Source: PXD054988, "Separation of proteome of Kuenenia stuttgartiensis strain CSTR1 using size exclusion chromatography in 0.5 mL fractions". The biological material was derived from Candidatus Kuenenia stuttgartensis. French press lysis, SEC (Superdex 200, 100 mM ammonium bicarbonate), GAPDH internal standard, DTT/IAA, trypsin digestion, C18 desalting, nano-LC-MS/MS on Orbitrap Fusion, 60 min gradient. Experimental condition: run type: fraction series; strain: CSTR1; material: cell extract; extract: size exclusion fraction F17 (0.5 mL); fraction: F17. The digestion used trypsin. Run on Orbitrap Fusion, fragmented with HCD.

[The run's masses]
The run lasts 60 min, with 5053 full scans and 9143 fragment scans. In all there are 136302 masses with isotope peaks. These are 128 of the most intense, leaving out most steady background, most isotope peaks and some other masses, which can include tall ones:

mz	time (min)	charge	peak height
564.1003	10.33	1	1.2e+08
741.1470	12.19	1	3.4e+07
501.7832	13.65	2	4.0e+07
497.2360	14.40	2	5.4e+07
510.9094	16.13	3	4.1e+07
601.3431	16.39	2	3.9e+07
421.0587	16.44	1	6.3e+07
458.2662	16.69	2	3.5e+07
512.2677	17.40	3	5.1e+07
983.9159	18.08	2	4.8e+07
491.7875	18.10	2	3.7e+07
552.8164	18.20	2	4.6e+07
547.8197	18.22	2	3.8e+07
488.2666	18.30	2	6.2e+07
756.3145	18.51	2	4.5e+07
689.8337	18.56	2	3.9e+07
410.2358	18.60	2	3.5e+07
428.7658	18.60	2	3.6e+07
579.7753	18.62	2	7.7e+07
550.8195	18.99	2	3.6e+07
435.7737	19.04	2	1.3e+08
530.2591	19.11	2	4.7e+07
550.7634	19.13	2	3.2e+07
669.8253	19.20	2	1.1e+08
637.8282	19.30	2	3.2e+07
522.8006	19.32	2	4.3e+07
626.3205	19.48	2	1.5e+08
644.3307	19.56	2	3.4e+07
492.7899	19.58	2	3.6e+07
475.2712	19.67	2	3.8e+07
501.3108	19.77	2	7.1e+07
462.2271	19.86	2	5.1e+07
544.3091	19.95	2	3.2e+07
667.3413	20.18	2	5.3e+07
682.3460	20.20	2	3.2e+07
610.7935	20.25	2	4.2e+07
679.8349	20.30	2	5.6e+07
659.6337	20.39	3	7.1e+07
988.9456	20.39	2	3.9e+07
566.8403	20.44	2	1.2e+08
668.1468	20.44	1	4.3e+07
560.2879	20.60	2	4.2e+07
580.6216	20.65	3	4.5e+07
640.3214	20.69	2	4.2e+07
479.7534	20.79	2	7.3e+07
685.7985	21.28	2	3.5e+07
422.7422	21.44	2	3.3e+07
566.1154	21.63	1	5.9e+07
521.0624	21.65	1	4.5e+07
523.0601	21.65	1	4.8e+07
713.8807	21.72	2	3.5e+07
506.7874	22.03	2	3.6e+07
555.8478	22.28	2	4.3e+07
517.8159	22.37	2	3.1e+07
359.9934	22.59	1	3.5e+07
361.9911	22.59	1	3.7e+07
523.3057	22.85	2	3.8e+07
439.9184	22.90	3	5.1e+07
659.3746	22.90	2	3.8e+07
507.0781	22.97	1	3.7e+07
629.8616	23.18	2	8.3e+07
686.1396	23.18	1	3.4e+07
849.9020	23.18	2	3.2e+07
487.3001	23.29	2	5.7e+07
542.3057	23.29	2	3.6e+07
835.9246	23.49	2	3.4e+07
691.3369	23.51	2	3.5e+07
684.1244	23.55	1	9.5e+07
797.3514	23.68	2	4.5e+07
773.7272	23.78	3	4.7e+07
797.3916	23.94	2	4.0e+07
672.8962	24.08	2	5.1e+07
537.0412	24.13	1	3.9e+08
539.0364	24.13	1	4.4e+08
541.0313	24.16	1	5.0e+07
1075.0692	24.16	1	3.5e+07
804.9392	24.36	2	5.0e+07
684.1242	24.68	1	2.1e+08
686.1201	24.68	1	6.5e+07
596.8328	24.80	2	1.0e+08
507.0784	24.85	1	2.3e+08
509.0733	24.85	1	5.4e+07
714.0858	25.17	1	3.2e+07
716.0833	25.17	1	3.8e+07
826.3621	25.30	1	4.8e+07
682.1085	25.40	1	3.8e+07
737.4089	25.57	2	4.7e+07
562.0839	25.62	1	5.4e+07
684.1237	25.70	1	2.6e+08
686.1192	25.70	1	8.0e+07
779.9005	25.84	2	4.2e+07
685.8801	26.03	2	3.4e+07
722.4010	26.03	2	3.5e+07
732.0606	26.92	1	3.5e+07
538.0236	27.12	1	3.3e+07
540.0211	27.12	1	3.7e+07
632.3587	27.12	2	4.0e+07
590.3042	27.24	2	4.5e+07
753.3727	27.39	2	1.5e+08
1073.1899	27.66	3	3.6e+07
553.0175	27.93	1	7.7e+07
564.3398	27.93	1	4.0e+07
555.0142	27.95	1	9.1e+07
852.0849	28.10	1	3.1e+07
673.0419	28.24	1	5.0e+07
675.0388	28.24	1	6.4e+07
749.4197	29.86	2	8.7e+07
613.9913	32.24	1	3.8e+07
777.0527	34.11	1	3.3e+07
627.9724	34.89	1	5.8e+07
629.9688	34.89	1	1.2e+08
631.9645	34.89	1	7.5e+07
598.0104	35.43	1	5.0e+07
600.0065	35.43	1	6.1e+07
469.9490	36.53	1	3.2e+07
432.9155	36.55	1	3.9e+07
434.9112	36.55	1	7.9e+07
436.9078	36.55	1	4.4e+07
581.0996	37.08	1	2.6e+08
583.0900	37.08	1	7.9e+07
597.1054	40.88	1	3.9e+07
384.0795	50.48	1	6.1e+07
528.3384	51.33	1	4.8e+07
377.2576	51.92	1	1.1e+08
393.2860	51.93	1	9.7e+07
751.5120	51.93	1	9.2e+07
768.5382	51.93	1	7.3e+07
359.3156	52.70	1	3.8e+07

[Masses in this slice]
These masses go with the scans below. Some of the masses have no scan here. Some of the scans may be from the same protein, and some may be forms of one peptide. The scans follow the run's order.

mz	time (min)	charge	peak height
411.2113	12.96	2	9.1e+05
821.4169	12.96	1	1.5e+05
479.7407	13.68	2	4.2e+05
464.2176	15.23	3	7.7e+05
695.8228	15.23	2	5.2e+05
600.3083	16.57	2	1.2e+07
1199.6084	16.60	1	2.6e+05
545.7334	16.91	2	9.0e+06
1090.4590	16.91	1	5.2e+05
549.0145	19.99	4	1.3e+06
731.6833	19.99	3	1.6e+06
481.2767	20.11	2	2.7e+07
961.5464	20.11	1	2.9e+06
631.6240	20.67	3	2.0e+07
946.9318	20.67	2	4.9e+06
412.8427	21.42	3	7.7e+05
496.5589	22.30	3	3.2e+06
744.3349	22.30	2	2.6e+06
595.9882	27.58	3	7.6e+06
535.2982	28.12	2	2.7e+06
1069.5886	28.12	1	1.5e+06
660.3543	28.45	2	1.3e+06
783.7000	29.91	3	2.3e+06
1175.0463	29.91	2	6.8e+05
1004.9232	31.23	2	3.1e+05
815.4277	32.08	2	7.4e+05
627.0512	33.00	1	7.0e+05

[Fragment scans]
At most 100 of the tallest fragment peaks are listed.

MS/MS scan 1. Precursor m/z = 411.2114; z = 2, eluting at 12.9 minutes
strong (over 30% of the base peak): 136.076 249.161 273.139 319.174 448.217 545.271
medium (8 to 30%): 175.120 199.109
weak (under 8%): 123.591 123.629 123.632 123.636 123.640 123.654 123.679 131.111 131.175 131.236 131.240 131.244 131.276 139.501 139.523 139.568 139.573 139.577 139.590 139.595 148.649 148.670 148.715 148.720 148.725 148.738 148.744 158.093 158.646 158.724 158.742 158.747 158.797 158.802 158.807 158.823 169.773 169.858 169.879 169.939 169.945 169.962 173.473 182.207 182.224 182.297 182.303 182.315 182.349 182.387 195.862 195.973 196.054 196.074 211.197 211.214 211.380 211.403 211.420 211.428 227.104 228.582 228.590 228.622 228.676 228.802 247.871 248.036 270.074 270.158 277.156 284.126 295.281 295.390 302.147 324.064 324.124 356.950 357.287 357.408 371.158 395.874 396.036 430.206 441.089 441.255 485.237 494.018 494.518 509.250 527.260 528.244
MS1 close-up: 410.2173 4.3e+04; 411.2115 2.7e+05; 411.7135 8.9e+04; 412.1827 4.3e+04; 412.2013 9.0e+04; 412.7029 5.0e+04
Fragment matches: y5 545.271, Y immonium 136.076, a2 249.161, y5²⁺ 273.139, y4 448.217, y3 319.174, internal-PE-CO 199.109, y1 175.120, internal-PE 227.104, y5-H2O 527.260, y5-NH3 528.244, y4-H2O 430.206, y3-NH3 302.147, b2 277.156, internal-PEG 284.126, y1-NH3 158.093, internal-PEGS 371.158, b4-H2O 485.237
Plausible peptides:
1) YIPEGSR [high, 85%]
From: Hydrazine synthase subunit alpha (kuste2861, Q1Q0T2, Kuenenia stuttgartiensis)

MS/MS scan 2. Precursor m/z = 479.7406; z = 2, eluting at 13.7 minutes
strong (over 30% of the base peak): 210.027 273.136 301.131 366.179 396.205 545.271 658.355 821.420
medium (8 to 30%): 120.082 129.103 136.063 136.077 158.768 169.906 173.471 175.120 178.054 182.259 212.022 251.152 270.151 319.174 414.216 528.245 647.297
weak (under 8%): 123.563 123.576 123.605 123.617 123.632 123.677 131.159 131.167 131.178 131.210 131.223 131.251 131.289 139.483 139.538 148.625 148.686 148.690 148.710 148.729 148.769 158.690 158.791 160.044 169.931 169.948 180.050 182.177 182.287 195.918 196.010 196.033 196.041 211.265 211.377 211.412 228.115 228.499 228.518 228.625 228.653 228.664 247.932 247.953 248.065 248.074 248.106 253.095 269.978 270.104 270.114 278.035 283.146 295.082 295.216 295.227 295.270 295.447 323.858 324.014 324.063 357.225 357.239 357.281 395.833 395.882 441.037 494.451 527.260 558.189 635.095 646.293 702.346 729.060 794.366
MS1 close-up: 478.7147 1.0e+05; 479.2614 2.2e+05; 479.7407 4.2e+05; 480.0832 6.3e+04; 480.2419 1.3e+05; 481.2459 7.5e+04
Compared with scan 1, the neutral mass is about 137.06 Da heavier. Shared peaks include scan 1's y1, y3, y5 and y5²⁺. Shifted by that mass: that scan's b2 to 414.216 (b3 here).
Fragment matches: y5 545.271, y6 658.355, y7 821.420, b2 301.131, y5²⁺ 273.136, b3-H2O 396.205, y3 319.174, Y immonium 136.077, b3 414.216, y5-NH3 528.245, y1 175.120, y5-H2O 527.260
Plausible peptides:
1) HYIPEGSR [very high, 98%]
From: Hydrazine synthase subunit alpha (kuste2861, Q1Q0T2, Kuenenia stuttgartiensis)

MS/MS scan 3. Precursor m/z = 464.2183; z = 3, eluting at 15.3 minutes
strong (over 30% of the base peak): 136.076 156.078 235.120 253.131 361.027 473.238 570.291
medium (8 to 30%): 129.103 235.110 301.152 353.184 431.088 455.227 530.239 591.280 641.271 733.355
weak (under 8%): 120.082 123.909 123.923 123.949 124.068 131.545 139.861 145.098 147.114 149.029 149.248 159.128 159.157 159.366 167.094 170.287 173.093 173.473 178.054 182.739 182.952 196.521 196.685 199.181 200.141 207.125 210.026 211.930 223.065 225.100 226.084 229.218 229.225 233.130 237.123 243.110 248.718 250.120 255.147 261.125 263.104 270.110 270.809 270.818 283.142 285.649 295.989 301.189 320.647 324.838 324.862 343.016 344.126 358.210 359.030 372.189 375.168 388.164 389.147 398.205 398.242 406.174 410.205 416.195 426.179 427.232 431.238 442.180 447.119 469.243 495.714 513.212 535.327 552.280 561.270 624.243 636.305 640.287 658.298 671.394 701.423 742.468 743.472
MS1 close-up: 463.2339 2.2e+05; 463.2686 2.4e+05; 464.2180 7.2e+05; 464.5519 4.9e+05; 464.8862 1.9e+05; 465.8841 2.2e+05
Fragment matches: Y immonium 136.076, y2 253.131, b5 473.238, b6 570.291, y1 156.078, y2-H2O 235.120, y5-NH3 641.271, b5-H2O 455.227, b7 733.355, y4 530.239, internal-KGD 301.152, a2 145.098, internal-KGDP 398.205, internal-PY-CO 233.130, b6²⁺ 285.649, y3 416.195, y5 658.298, b5²⁺ 237.123, b2 173.093, b4 358.210, internal-AKGD 372.189, internal-QN 243.110, y4-NH3 513.212, internal-GDP 270.110, internal-PY 261.125, b6-H2O 552.280, internal-NYP 375.168, internal-AK 200.141, b3 301.189, internal-YQN 406.174
Plausible peptides:
1) TAKGDPYQNYPH [very high, 99%]
From: Hydrazine synthase subunit alpha (kuste2861, Q1Q0T2, Kuenenia stuttgartiensis)

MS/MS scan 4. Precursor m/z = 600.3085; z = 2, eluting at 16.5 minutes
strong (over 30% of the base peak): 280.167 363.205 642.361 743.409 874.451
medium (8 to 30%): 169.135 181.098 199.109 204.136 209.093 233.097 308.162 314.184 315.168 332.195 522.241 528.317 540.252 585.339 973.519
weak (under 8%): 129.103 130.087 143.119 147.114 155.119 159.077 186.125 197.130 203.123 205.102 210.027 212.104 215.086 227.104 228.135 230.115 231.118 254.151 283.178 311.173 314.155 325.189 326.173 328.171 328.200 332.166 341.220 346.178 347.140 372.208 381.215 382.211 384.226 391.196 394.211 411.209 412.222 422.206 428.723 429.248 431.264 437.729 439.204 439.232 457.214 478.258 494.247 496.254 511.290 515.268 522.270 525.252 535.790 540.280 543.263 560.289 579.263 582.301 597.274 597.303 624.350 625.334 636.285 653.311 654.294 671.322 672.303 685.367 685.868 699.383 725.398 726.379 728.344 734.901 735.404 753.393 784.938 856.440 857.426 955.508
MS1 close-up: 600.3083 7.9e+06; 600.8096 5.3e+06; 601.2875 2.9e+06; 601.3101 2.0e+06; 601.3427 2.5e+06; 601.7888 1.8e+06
Fragment matches: y8 743.409, y7 642.361, y9 874.451, y8-H2O²⁺ 363.205, y2 204.136, y6 585.339, y3 332.195, y10 973.519, y5 528.317, b2-H2O 209.093, y3-NH3 315.168, b5-H2O 540.252, b3-H2O 308.162, internal-MT 233.097, y3-H2O 314.184, internal-PV-CO 169.135, a2 199.109, internal-VM-CO 203.123, y9-H2O²⁺ 428.723, b4-H2O 439.204, internal-PV 197.130, internal-PVQ 325.189, internal-VMT-H2O 314.155, b7-H2O 654.294, y9-H2O 856.440, internal-VM 231.118, internal-MT-CO 205.102, y8-H2O 725.398, internal-GGPV 311.173, internal-VMT 332.166, b2 227.104, y1-H2O 129.103, y11²⁺ 535.790, b3 326.173, y8-NH3 726.379, y7-NH3 625.334, y1 147.114, y10-H2O²⁺ 478.258, internal-GPVQ 382.211, internal-MT-H2O 215.086, y2-H2O 186.125, b4 457.214, internal-PVMTGG 543.263, internal-GGP 212.104, y9-NH3 857.426, y4 431.264, y9²⁺ 437.729, internal-PVM 328.171, internal-TG 159.077, y10-H2O 955.508, y1-NH3 130.087, internal-MTGG 347.140, internal-GPV 254.151, y8²⁺ 372.208, y5-NH3 511.290, b6-H2O 597.274, b7 672.303, internal-VQ 228.135
Plausible peptides:
1) EPVMTGGPVQGK [very high, 99%]
From: Hydrazine synthase subunit alpha (kuste2861, Q1Q0T2, Kuenenia stuttgartiensis)

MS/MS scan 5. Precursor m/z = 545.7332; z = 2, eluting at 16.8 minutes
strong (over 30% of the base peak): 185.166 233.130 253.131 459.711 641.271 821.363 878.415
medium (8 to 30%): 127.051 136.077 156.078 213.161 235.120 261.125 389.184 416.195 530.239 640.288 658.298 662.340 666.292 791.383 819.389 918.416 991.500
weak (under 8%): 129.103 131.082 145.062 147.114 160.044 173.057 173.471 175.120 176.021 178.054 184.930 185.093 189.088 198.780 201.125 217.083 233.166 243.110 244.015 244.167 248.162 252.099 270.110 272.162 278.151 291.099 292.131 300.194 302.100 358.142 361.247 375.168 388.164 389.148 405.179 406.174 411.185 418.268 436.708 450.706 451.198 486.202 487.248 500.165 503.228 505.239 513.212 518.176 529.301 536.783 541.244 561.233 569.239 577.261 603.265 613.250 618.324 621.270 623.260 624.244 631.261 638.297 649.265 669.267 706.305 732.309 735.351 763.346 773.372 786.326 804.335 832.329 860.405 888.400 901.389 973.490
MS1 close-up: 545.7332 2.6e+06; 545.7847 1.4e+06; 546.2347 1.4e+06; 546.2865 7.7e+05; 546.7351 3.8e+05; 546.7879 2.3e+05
Relative to scan 3, this peptide measures about 300.18 Da lighter. Recurring here: scan 3's y1, y2, y3, y4 and y5. Shifted by that mass: scan 3's b5 to 173.057 (b2 here), b6 to 270.110 (b3 here).
Fragment matches: y7²⁺ 459.711, y2 253.131, y6 821.363, y5-NH3 641.271, y5 658.298, y1 156.078, y2-H2O 235.120, y4 530.239, internal-PYQNY 666.292, y7 918.416, internal-PYQ 389.184, Y immonium 136.077, y3 416.195, internal-PYQN 503.228, b2 173.057, y7-NH3²⁺ 451.198, internal-YQN 406.174, a2 145.062, b3 270.110, internal-PYQNYP 763.346, internal-YQNY 569.239, y6-NH3 804.335, y6²⁺ 411.185, y4-NH3 513.212, internal-NYP 375.168, y7-NH3 901.389, b3-H2O 252.099, b5 561.233
Plausible peptides:
1) GDPYQNYPH [very high, 99%]
From: Hydrazine synthase subunit alpha (kuste2861, Q1Q0T2, Kuenenia stuttgartiensis)

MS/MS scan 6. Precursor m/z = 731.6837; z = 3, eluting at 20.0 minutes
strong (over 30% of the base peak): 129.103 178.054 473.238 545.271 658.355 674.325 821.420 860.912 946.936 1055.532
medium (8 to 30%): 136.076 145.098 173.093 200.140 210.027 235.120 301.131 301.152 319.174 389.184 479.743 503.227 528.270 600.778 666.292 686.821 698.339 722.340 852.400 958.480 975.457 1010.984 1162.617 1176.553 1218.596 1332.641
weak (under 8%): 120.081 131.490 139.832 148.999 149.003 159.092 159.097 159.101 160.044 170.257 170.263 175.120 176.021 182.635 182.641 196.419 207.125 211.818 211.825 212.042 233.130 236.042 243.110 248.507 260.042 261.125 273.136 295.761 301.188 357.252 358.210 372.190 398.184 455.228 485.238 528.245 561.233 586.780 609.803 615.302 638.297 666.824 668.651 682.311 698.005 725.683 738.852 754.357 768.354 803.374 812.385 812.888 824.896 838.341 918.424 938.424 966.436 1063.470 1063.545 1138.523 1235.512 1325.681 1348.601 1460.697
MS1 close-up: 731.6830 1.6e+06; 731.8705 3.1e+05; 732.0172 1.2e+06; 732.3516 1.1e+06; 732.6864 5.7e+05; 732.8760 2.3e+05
Relative to scan 3, this peptide measures about 802.40 Da heavier. Shared peaks include scan 3's b2, b3, b4 and b5. Shifted by that mass: that scan's y1 to 958.480 (y8 here), y2 to 1055.532 (y9 here), y3 to 1218.596 (y10 here), y4 to 1332.641 (y11 here), y5 to 1460.697 (y12 here).
Fragment matches: y9 1055.532, y5 545.271, y14²⁺ 860.912, y7 821.420, y17³⁺ 674.325, y6 658.355, b5 473.238, y16²⁺ 946.936, y9²⁺ 528.270, a2 145.098, internal-KGD 301.152, y8 958.480, y3 319.174, y17²⁺ 1010.984, Y immonium 136.076, y11 1332.641, y8²⁺ 479.743, internal-PYQNY 666.292, y10 1218.596, internal-PYQ 389.184, internal-PH 235.120, y18³⁺ 13C 698.339, internal-HY 301.131, b2 173.093, y12-NH3²⁺ 722.340, internal-AK 200.140, b9 975.457, y14-NH3²⁺ 852.400, internal-PYQN 503.227, b12²⁺ 686.821, b10 1138.523, b4 358.210, y18³⁺ 698.005, y11²⁺ 666.824, y5²⁺ 273.136, internal-PY-CO 233.130, y15²⁺ 918.424, y13²⁺ 13C 812.888, b14²⁺ 824.896, y1 175.120, internal-PH-CO 207.125, y16-NH3²⁺ 938.424, internal-AKGD 372.190, internal-PY 261.125, y13²⁺ 812.385, b13²⁺ 768.354, precursor-H2O³⁺ 725.683, internal-YPH 398.184, b5-H2O 455.228, y12 1460.697, y10²⁺ 609.803, y13-H2O²⁺ 803.374, internal-QN 243.110, b3 301.188, y5-NH3 528.245
Plausible peptides:
1) TAKGDPYQNYPHYIPEGSR [very high, 99%]
From: Hydrazine synthase subunit alpha (kuste2861, Q1Q0T2, Kuenenia stuttgartiensis)

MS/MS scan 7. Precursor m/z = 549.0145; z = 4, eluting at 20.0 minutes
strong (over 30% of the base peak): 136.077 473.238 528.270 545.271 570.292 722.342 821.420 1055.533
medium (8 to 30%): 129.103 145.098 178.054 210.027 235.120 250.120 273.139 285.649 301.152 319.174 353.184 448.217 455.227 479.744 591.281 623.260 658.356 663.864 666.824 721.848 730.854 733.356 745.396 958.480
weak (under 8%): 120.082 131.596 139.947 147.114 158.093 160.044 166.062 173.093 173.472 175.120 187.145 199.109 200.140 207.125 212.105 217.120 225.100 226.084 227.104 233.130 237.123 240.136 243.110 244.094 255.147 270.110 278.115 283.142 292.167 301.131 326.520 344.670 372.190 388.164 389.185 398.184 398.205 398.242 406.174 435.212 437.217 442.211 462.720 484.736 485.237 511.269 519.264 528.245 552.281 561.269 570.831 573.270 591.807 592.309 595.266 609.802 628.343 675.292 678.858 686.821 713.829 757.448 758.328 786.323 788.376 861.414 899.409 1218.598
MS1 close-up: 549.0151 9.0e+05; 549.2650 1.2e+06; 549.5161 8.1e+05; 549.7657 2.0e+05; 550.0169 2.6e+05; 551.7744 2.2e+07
Same neutral mass as scan 6, in a different charge state and at about the same time. The peaks in common include scan 6's y7, y8, y8²⁺, y9, y9²⁺, y10, y10²⁺ and y11²⁺.
Fragment matches: Y immonium 136.077, y5 545.271, b6 570.292, y7 821.420, y12-NH3²⁺ 722.342, b5 473.238, y9 1055.533, y9²⁺ 528.270, y6 658.356, internal-PH 235.120, b7 733.356, y8²⁺ 479.744, b5-H2O 455.227, y3 319.174, y12-H2O²⁺ 721.848, y8 958.480, y5²⁺ 273.139, y11²⁺ 666.824, internal-NY-CO 250.120, a2 145.098, y4 448.217, internal-KGD 301.152, y12²⁺ 730.854, b6²⁺ 285.649, internal-QN 243.110, y1 175.120, internal-YPH 398.184, internal-PH-CO 207.125, internal-KGDP 398.205, b2 173.093, b5²⁺ 237.123, y5-NH3 528.245, internal-PHYI 511.269, b6-H2O 552.281, b12²⁺ 686.821, b8 861.414, internal-AKGD 372.190, y10²⁺ 609.802, y9-H2O²⁺ 519.264, y1-NH3 158.093, internal-YQN 406.174, internal-HY 301.131, internal-GDP 270.110, internal-PE-CO 199.109, internal-PE 227.104, internal-NY 278.115, y10 1218.598, internal-AK 200.140, internal-PYQ 389.185
Plausible peptides:
1) TAKGDPYQNYPHYIPEGSR [very high, 99%]
From: Hydrazine synthase subunit alpha (kuste2861, Q1Q0T2, Kuenenia stuttgartiensis)

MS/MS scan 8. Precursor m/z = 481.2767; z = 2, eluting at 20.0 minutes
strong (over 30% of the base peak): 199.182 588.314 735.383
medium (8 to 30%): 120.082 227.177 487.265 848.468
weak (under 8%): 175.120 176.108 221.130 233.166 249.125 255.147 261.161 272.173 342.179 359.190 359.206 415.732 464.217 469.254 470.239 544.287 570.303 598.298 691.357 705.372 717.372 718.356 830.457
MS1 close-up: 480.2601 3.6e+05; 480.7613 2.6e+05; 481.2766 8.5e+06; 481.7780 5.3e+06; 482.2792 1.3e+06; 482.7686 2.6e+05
Fragment matches: y6 735.383, a2 199.182, y5 588.314, y7 848.468, b2 227.177, y4 487.265, F immonium 120.082, y6-H2O 717.372, y3 359.206, y2-NH3 255.147, y2 272.173, internal-FT-CO 221.130, y6-H2O²⁺ 359.190, internal-LF-CO 233.166, y3-NH3 342.179, y7-H2O²⁺ 415.732, internal-FT 249.125, y1 175.120, y6-NH3 718.356, y4-NH3 470.239, y7-H2O 830.457, internal-LF 261.161, y4-H2O 469.254, y5-H2O 570.303, internal-FTQS 464.217
Plausible peptides:
1) ILFTQSPR [very high, 99%]
From: Hydrazine synthase subunit alpha (kuste2861, Q1Q0T2, Kuenenia stuttgartiensis)

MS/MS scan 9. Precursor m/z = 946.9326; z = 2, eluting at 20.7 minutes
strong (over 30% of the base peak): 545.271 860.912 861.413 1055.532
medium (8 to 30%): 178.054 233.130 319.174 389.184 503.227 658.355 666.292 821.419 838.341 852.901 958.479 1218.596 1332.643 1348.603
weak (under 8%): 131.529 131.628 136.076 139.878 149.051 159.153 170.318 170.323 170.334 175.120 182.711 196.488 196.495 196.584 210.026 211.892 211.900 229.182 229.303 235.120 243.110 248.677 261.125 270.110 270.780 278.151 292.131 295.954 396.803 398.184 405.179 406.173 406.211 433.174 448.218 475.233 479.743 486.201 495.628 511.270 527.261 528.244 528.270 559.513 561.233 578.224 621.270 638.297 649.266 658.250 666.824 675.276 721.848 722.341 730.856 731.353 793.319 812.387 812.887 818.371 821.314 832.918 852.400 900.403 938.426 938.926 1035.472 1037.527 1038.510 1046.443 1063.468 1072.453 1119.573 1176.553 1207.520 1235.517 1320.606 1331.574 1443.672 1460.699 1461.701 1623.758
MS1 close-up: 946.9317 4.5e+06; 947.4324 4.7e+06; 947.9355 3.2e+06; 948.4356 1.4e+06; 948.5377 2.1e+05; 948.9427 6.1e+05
Relative to scan 7, the neutral mass is about 300.18 Da lighter. Shared peaks include that scan's y7, y8, y8²⁺, y9, y9²⁺, y10, y11²⁺ and y12²⁺. Shifted by that mass: that scan's b6 to 270.110 (b3 here), b7 to 433.174 (b4 here), b8 to 561.233 (b5 here).
Fragment matches: y9 1055.532, y5 545.271, y14²⁺ 13C 861.413, y14²⁺ 860.912, y6 658.355, internal-PYQ 389.184, y7 821.419, y11 1332.643, y10 1218.596, y3 319.174, b7 838.341, b11-NH3²⁺ 666.292, y8 958.479, y14-NH3²⁺ 13C 852.901, internal-PY-CO 233.130, b11 1348.603, internal-PYQN 503.227, y14-NH3²⁺ 852.400, y12-NH3²⁺ 722.341, b10 1235.517, internal-PY 261.125, b3 270.110, b7-NH3 821.314, b5 561.233, precursor-NH3²⁺ 13C 938.926, b6 675.276, internal-PH 235.120, y12 13C 1461.701, y12 1460.699, y9²⁺ 528.270, b6-NH3 658.250, precursor-NH3²⁺ 938.426, a4 405.179, b9 1072.453, y5-NH3 528.244, y1 175.120, internal-YPH 398.184, b4 433.174, y8²⁺ 479.743, y13²⁺ 13C 812.887, y12²⁺ 730.856, y12²⁺ 13C 731.353, internal-YQN 406.173, Y immonium 136.076, a10 1207.520, y12-H2O²⁺ 721.848, y12-NH3 1443.672, internal-PHYI 511.270, internal-QN 243.110, y13²⁺ 812.387, y9-NH3 1038.510, y4 448.218, y5-H2O 527.261, b11-NH3 1331.574, y13 1623.758, a11 1320.606, y11²⁺ 666.824, internal-YQ 292.131, y9-H2O 1037.527
Plausible peptides:
1) GDPYQNYPHYIPEGSR [very high, 99%]
From: Hydrazine synthase subunit alpha (kuste2861, Q1Q0T2, Kuenenia stuttgartiensis)

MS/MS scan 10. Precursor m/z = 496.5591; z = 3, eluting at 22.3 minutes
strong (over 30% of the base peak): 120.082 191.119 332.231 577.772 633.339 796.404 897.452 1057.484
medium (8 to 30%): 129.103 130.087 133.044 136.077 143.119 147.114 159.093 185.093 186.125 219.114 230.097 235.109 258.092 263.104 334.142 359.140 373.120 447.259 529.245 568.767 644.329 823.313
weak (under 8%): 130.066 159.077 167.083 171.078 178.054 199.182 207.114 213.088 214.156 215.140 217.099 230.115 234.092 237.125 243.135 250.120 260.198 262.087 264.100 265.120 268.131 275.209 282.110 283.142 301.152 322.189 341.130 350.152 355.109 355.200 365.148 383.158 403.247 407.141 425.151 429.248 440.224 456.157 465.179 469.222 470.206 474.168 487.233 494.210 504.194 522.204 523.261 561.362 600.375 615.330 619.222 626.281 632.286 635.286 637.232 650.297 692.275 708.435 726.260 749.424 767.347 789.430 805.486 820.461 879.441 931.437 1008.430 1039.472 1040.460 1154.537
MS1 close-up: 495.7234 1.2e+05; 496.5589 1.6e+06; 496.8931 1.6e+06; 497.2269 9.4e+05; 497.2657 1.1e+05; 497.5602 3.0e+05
Fragment matches: F immonium 120.082, a2 191.119, y9²⁺ 577.772, y7 897.452, y8 1057.484, y5 633.339, y3 332.231, y6 796.404, y1-H2O 129.103, b2 219.114, internal-PC(+57.02) 258.092, y4 447.259, Y immonium 136.077, y1 147.114, internal-FD 263.104, internal-DP-CO 185.093, internal-PC(+57.02)-CO 230.097, W immonium 159.093, internal-GK 186.125, C(cam) immonium 133.044, internal-FD-CO 235.109, b3 334.142, internal-DPC(+57.02) 373.120, internal-PC(+57.02)TYWD 823.313, internal-PC(+57.02)T 359.140, y8²⁺ 529.245, y9-H2O²⁺ 568.767, y1-NH3 130.087, y9 1154.537, y10²⁺ 635.286, internal-DP 213.088, internal-PC(+57.02)TY 522.204, internal-PC(+57.02)T-H2O 341.130, y7-H2O 879.441, y7-H2O²⁺ 440.224, y2 275.209, internal-DGK 301.152, internal-TY-CO 237.125, y8-H2O 1039.472, internal-WDGK 487.233, y8-NH3 1040.460, internal-DPC(+57.02)T 474.168, b6 692.275, internal-C(+57.02)T 262.087, y5-H2O 615.330, internal-YWD 465.179, internal-C(+57.02)TY 425.151, y10-H2O²⁺ 626.281, internal-TY 265.120, y4-H2O 429.248, internal-YW 350.152, internal-C(+57.02)TY-H2O 407.141, internal-C(+57.02)T-CO 234.092
Plausible peptides:
1) AFDPC(+57.02)TYWDGKK [very high, 99%]
From: Hydrazine synthase subunit alpha (kuste2861, Q1Q0T2, Kuenenia stuttgartiensis)

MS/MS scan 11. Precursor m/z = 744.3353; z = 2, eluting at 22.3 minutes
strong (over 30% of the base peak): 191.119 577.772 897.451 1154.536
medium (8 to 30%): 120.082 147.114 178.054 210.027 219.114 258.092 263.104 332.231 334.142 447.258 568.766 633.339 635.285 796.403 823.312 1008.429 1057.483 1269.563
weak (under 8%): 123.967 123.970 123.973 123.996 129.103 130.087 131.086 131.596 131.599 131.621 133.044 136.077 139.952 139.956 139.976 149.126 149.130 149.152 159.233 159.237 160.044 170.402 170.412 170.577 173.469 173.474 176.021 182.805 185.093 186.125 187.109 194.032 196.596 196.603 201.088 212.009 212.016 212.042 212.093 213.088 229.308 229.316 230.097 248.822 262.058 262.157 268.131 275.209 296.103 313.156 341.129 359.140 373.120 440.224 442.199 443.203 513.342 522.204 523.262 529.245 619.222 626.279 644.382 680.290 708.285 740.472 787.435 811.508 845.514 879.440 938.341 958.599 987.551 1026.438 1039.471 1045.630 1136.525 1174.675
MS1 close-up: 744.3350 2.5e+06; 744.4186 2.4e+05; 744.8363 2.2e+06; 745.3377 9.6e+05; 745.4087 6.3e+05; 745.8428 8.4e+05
Same neutral mass as scan 10, at another charge and at about the same time. Recurring here: that scan's y5, y6, y7, y8, y8²⁺, y9, y9²⁺ and y10²⁺.
Fragment matches: y9²⁺ 577.772, y9 1154.536, a2 191.119, y7 897.451, b2 219.114, y8 1057.483, y6 796.403, F immonium 120.082, b3 334.142, y10 1269.563, y10²⁺ 635.285, internal-FD 263.104, internal-PC(+57.02) 258.092, y3 332.231, internal-PC(+57.02)TYWD 823.312, y5 633.339, y9-H2O²⁺ 568.766, y4 447.258, y1 147.114, y1-H2O 129.103, internal-PC(+57.02)-CO 230.097, y8²⁺ 529.245, internal-PC(+57.02)T 359.140, y9-H2O 1136.525, internal-PC(+57.02)TY 522.204, internal-GK 186.125, y1-NH3 130.087, internal-DP-CO 185.093, y10-H2O²⁺ 626.279, internal-DPC(+57.02) 373.120, y7-H2O 879.440, C(cam) immonium 133.044, Y immonium 136.077, y7-H2O²⁺ 440.224, internal-PC(+57.02)TYW 708.285, y2 275.209, internal-PC(+57.02)T-H2O 341.129, y8-H2O 1039.471, internal-DP 213.088
Plausible peptides:
1) AFDPC(+57.02)TYWDGKK [very high, 99%]
From: Hydrazine synthase subunit alpha (kuste2861, Q1Q0T2, Kuenenia stuttgartiensis)

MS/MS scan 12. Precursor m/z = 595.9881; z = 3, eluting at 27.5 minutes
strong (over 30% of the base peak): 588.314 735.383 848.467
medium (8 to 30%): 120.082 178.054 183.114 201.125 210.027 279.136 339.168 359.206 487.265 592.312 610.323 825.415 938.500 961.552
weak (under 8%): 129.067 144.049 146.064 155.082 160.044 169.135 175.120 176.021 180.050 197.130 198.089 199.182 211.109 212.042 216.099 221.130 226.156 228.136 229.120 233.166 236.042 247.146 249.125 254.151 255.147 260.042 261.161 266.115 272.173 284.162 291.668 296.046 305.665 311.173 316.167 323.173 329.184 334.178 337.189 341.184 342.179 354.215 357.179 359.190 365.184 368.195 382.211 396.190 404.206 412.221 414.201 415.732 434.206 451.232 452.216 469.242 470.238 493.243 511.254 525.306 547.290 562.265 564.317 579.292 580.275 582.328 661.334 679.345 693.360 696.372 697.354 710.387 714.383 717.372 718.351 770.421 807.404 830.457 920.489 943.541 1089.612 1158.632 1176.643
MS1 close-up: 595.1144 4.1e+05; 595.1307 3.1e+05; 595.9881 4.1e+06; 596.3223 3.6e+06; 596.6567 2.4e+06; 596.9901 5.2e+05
Against scan 8, this peptide measures about 824.40 Da heavier. Shared peaks include that scan's y1, y2, y3, y4, y5, y6 and y7.
Fragment matches: y6 735.383, y7 848.467, y5 588.314, y4 487.265, y8 961.552, b8 825.415, F immonium 120.082, a2 201.125, y3 359.206, b3-H2O 339.168, b9 938.500, b6-H2O 592.312, b6 610.323, y6-H2O 717.372, internal-SQ 216.099, b8-H2O 807.404, b4-H2O 396.190, y10 1176.643, y2-NH3 255.147, y2 272.173, internal-PV-CO 169.135, y7-H2O 830.457, b2-H2O 211.109, b9-H2O 920.489, a6 582.328, b7-H2O 679.345, internal-LF-CO 233.166, internal-PVSQ 412.221, internal-VQGP 382.211, b3 357.179, internal-SQ-H2O 198.089, y9 1089.612, b2 229.120, internal-GPV 254.151, y1 175.120, b4 414.201, a3 329.184, internal-PVS 284.162, y14-H2O²⁺ 770.421, internal-GP 155.082, y6-H2O²⁺ 359.190, b5-H2O 493.243, y3-NH3 342.179, y6-NH3 718.351, b5 511.254, internal-PVSQI 525.306, y4-NH3 470.238, internal-PV 197.130, y7-H2O²⁺ 415.732, b7 697.354, internal-VQ 228.136, y8-H2O 943.541, y10-H2O 1158.632, internal-GPVS 341.184, internal-FT-CO 221.130, internal-LF 261.161, y6²⁺ 368.195, internal-FT 249.125
Plausible peptides:
1) EVQGPVSQILFTQSPR [very high, 99%]
From: Hydrazine synthase subunit alpha (kuste2861, Q1Q0T2, Kuenenia stuttgartiensis)

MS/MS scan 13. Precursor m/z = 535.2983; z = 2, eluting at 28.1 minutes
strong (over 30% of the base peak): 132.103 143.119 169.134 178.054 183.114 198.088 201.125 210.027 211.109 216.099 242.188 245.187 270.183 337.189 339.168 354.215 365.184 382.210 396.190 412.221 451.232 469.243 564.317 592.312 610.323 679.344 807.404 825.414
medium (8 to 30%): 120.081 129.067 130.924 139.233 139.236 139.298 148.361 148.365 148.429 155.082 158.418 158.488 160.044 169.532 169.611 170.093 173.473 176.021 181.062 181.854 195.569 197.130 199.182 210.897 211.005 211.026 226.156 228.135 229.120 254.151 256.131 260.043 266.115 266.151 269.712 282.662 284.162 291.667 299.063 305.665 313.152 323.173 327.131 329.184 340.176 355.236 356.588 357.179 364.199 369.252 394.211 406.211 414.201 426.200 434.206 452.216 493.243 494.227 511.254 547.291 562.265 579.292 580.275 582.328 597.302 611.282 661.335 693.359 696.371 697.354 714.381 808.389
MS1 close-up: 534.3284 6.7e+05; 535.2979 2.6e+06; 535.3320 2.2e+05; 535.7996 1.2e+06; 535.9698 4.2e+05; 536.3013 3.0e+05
Against scan 12, the neutral mass is about 716.36 Da lighter. Shared peaks include scan 12's b2, b3, b4, b5, b6, b7 and b8. Moved by the same mass: scan 12's y7 to 132.103 (y1 here), y8 to 245.187 (y2 here).
Fragment matches: y1 132.103, y2 245.187, b3-H2O 339.168, b6 610.323, b8 825.414, a2 201.125, b6-H2O 592.312, b4-H2O 396.190, internal-VQGP 382.210, b8-H2O 807.404, b7-H2O 679.344, b2-H2O 211.109, internal-PVSQ 412.221, b4 414.201, b5 511.254, b5-H2O 493.243, internal-GPV 254.151, a6 582.328, b3 357.179, internal-PVS 284.162, b7 697.354, b2 229.120, a3 329.184, internal-PVS-H2O 266.151, b5-NH3 494.227, y3-H2O 355.236, b8-NH3 808.389
Plausible peptides:
1) EVQGPVSQIL [very high, 99%]
From: Hydrazine synthase subunit alpha (kuste2861, Q1Q0T2, Kuenenia stuttgartiensis)

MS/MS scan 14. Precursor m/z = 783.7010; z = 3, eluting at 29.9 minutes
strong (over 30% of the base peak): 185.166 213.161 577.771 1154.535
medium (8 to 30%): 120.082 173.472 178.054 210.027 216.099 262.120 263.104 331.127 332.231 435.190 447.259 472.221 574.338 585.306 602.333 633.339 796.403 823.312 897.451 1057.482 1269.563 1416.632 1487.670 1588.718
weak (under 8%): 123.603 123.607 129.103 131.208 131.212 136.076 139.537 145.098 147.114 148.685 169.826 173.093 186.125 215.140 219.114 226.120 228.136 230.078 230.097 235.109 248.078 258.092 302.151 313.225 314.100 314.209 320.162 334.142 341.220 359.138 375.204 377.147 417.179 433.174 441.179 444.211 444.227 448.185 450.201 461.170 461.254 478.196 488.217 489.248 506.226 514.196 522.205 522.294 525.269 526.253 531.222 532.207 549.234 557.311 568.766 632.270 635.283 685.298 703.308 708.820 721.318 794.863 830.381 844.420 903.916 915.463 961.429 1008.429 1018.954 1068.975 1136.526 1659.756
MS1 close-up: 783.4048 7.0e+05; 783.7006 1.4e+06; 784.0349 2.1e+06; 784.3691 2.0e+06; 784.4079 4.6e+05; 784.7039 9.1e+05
Against scan 11, this peptide measures about 861.43 Da heavier. Recurring here: scan 11's y5, y6, y7, y8, y9, y9²⁺, y10 and y10²⁺.
Fragment matches: y9 1154.535, a2 185.166, y9²⁺ 577.771, b2 213.161, F immonium 120.082, y10 1269.563, internal-TND 331.127, y7 897.451, y11 1416.632, y5 633.339, y3 332.231, y6 796.403, internal-PC(+57.02)TYWD 823.312, internal-DF 263.104, y8 1057.482, y4 447.259, internal-DFAT 435.190, y13 1588.718, internal-TN 216.099, y12 1487.670, internal-PC(+57.02) 258.092, internal-DFA 334.142, internal-NDF 377.147, y14²⁺ 830.381, y13²⁺ 794.863, y10²⁺ 635.283, y18²⁺ 1068.975, y1-H2O 129.103, internal-ND 230.078, internal-AT 173.093, internal-PC(+57.02)-CO 230.097, internal-FA 219.114, y15²⁺ 903.916, y1 147.114, y9-H2O 1136.526, b9-H2O 915.463, internal-PC(+57.02)T 359.138, internal-FAT 320.162, internal-NDFA 448.185, y14 1659.756, internal-LT 215.140, internal-TNDF 478.196, b8-H2O 844.420, b3 314.209, internal-LTND 444.211, internal-GK 186.125, Y immonium 136.076, y9-H2O²⁺ 568.766, b5-NH3 526.253, b5-H2O 525.269, y11²⁺ 708.820, internal-FAT-H2O 302.151, internal-DF-CO 235.109, internal-PC(+57.02)TY 522.205, internal-AT-CO 145.098, y16²⁺ 961.429
Plausible peptides:
1) VLTNDFATAFDPC(+57.02)TYWDGKK [very high, 99%]
From: Hydrazine synthase subunit alpha (kuste2861, Q1Q0T2, Kuenenia stuttgartiensis)

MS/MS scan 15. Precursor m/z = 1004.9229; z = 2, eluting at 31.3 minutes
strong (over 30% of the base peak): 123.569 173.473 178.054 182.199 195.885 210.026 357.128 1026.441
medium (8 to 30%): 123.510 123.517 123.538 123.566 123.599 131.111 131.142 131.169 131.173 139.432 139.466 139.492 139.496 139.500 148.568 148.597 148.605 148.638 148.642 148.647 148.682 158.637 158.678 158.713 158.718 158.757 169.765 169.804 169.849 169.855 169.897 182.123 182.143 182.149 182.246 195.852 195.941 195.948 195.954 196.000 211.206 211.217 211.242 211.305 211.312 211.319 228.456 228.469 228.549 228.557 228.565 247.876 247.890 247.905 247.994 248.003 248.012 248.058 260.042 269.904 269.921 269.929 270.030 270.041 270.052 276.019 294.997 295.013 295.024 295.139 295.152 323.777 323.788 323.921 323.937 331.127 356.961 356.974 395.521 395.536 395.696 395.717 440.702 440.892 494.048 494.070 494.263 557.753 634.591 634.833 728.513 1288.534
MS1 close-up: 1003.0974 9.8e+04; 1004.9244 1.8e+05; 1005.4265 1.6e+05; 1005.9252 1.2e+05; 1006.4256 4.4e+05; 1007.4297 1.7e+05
Fragment matches: y8 1026.441, b3 331.127, y10 1288.534
Plausible peptides:
1) TNDFATAFDPC(+57.02)TYWDGK [low, 40%]
From: Hydrazine synthase subunit alpha (kuste2861, Q1Q0T2, Kuenenia stuttgartiensis), if the peptide is right

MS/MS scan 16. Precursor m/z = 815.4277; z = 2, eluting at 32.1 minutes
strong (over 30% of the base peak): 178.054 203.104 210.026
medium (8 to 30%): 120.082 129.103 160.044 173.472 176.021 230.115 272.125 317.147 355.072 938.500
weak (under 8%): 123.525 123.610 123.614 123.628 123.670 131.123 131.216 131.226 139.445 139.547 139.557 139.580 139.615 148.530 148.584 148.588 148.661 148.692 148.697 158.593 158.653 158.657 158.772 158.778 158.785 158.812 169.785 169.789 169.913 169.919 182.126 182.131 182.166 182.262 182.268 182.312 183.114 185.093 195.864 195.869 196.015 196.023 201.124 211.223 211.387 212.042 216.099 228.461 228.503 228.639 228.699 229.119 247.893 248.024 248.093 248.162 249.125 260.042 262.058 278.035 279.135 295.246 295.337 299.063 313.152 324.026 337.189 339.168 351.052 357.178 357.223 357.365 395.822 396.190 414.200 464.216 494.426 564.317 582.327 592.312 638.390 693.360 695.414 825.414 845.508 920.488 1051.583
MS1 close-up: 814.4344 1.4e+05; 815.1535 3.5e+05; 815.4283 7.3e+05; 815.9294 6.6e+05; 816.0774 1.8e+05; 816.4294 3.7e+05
Compared with scan 12, this peptide measures about 156.10 Da lighter. Recurring here: that scan's b2, b3, b4, b8 and b9. Moved by the same mass: scan 12's y3 to 203.104 (y2 here).
Fragment matches: y2 203.104, b9 938.500, F immonium 120.082, b4-H2O 396.190, b10 1051.583, b3-H2O 339.168, y3-H2O 313.152, b6-H2O 592.312, a2 201.124, b3 357.178, b9-H2O 920.488, b8 825.414, b4 414.200, y2-H2O 185.093, b2 229.119
Plausible peptides:
1) EVQGPVSQILFTQSP [very high, 99%]
From: Hydrazine synthase subunit alpha (kuste2861, Q1Q0T2, Kuenenia stuttgartiensis)

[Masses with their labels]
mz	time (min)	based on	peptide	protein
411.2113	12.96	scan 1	YIPEGSR	kuste2861
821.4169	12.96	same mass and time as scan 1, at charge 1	YIPEGSR	kuste2861
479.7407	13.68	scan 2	HYIPEGSR	kuste2861
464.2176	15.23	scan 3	TAKGDPYQNYPH	kuste2861
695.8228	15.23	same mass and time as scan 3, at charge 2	TAKGDPYQNYPH	kuste2861
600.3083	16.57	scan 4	EPVMTGGPVQGK	kuste2861
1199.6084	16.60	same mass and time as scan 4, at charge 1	EPVMTGGPVQGK	kuste2861
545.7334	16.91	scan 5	GDPYQNYPH	kuste2861
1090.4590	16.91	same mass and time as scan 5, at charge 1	GDPYQNYPH	kuste2861
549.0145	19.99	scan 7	TAKGDPYQNYPHYIPEGSR	kuste2861
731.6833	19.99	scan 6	TAKGDPYQNYPHYIPEGSR	kuste2861
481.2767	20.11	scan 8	ILFTQSPR	kuste2861
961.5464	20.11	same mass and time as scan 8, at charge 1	ILFTQSPR	kuste2861
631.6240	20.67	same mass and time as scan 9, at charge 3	GDPYQNYPHYIPEGSR	kuste2861
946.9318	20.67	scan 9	GDPYQNYPHYIPEGSR	kuste2861
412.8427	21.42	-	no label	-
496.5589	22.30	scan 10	AFDPC(+57.02)TYWDGKK	kuste2861
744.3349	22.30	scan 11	AFDPC(+57.02)TYWDGKK	kuste2861
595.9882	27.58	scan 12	EVQGPVSQILFTQSPR	kuste2861
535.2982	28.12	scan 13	EVQGPVSQIL	kuste2861
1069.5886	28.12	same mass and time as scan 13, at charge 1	EVQGPVSQIL	kuste2861
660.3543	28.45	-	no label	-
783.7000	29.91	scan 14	VLTNDFATAFDPC(+57.02)TYWDGKK	kuste2861
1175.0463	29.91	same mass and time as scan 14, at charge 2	VLTNDFATAFDPC(+57.02)TYWDGKK	kuste2861
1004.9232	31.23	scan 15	TNDFATAFDPC(+57.02)TYWDGK (only a guess)	kuste2861, if the peptide is right
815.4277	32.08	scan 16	EVQGPVSQILFTQSP	kuste2861
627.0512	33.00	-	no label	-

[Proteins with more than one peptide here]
- Scans 1, 2, 3, 4, 5, 6, 7, 8, 9, 10, 11, 12, 13, 14 and 16: 13 peptides of Hydrazine synthase subunit alpha (kuste2861, Q1Q0T2, Kuenenia stuttgartiensis). These scans cover residues 28-39, 51-85 and 98-117 of its 809 residues. Scan 15 may belong here too.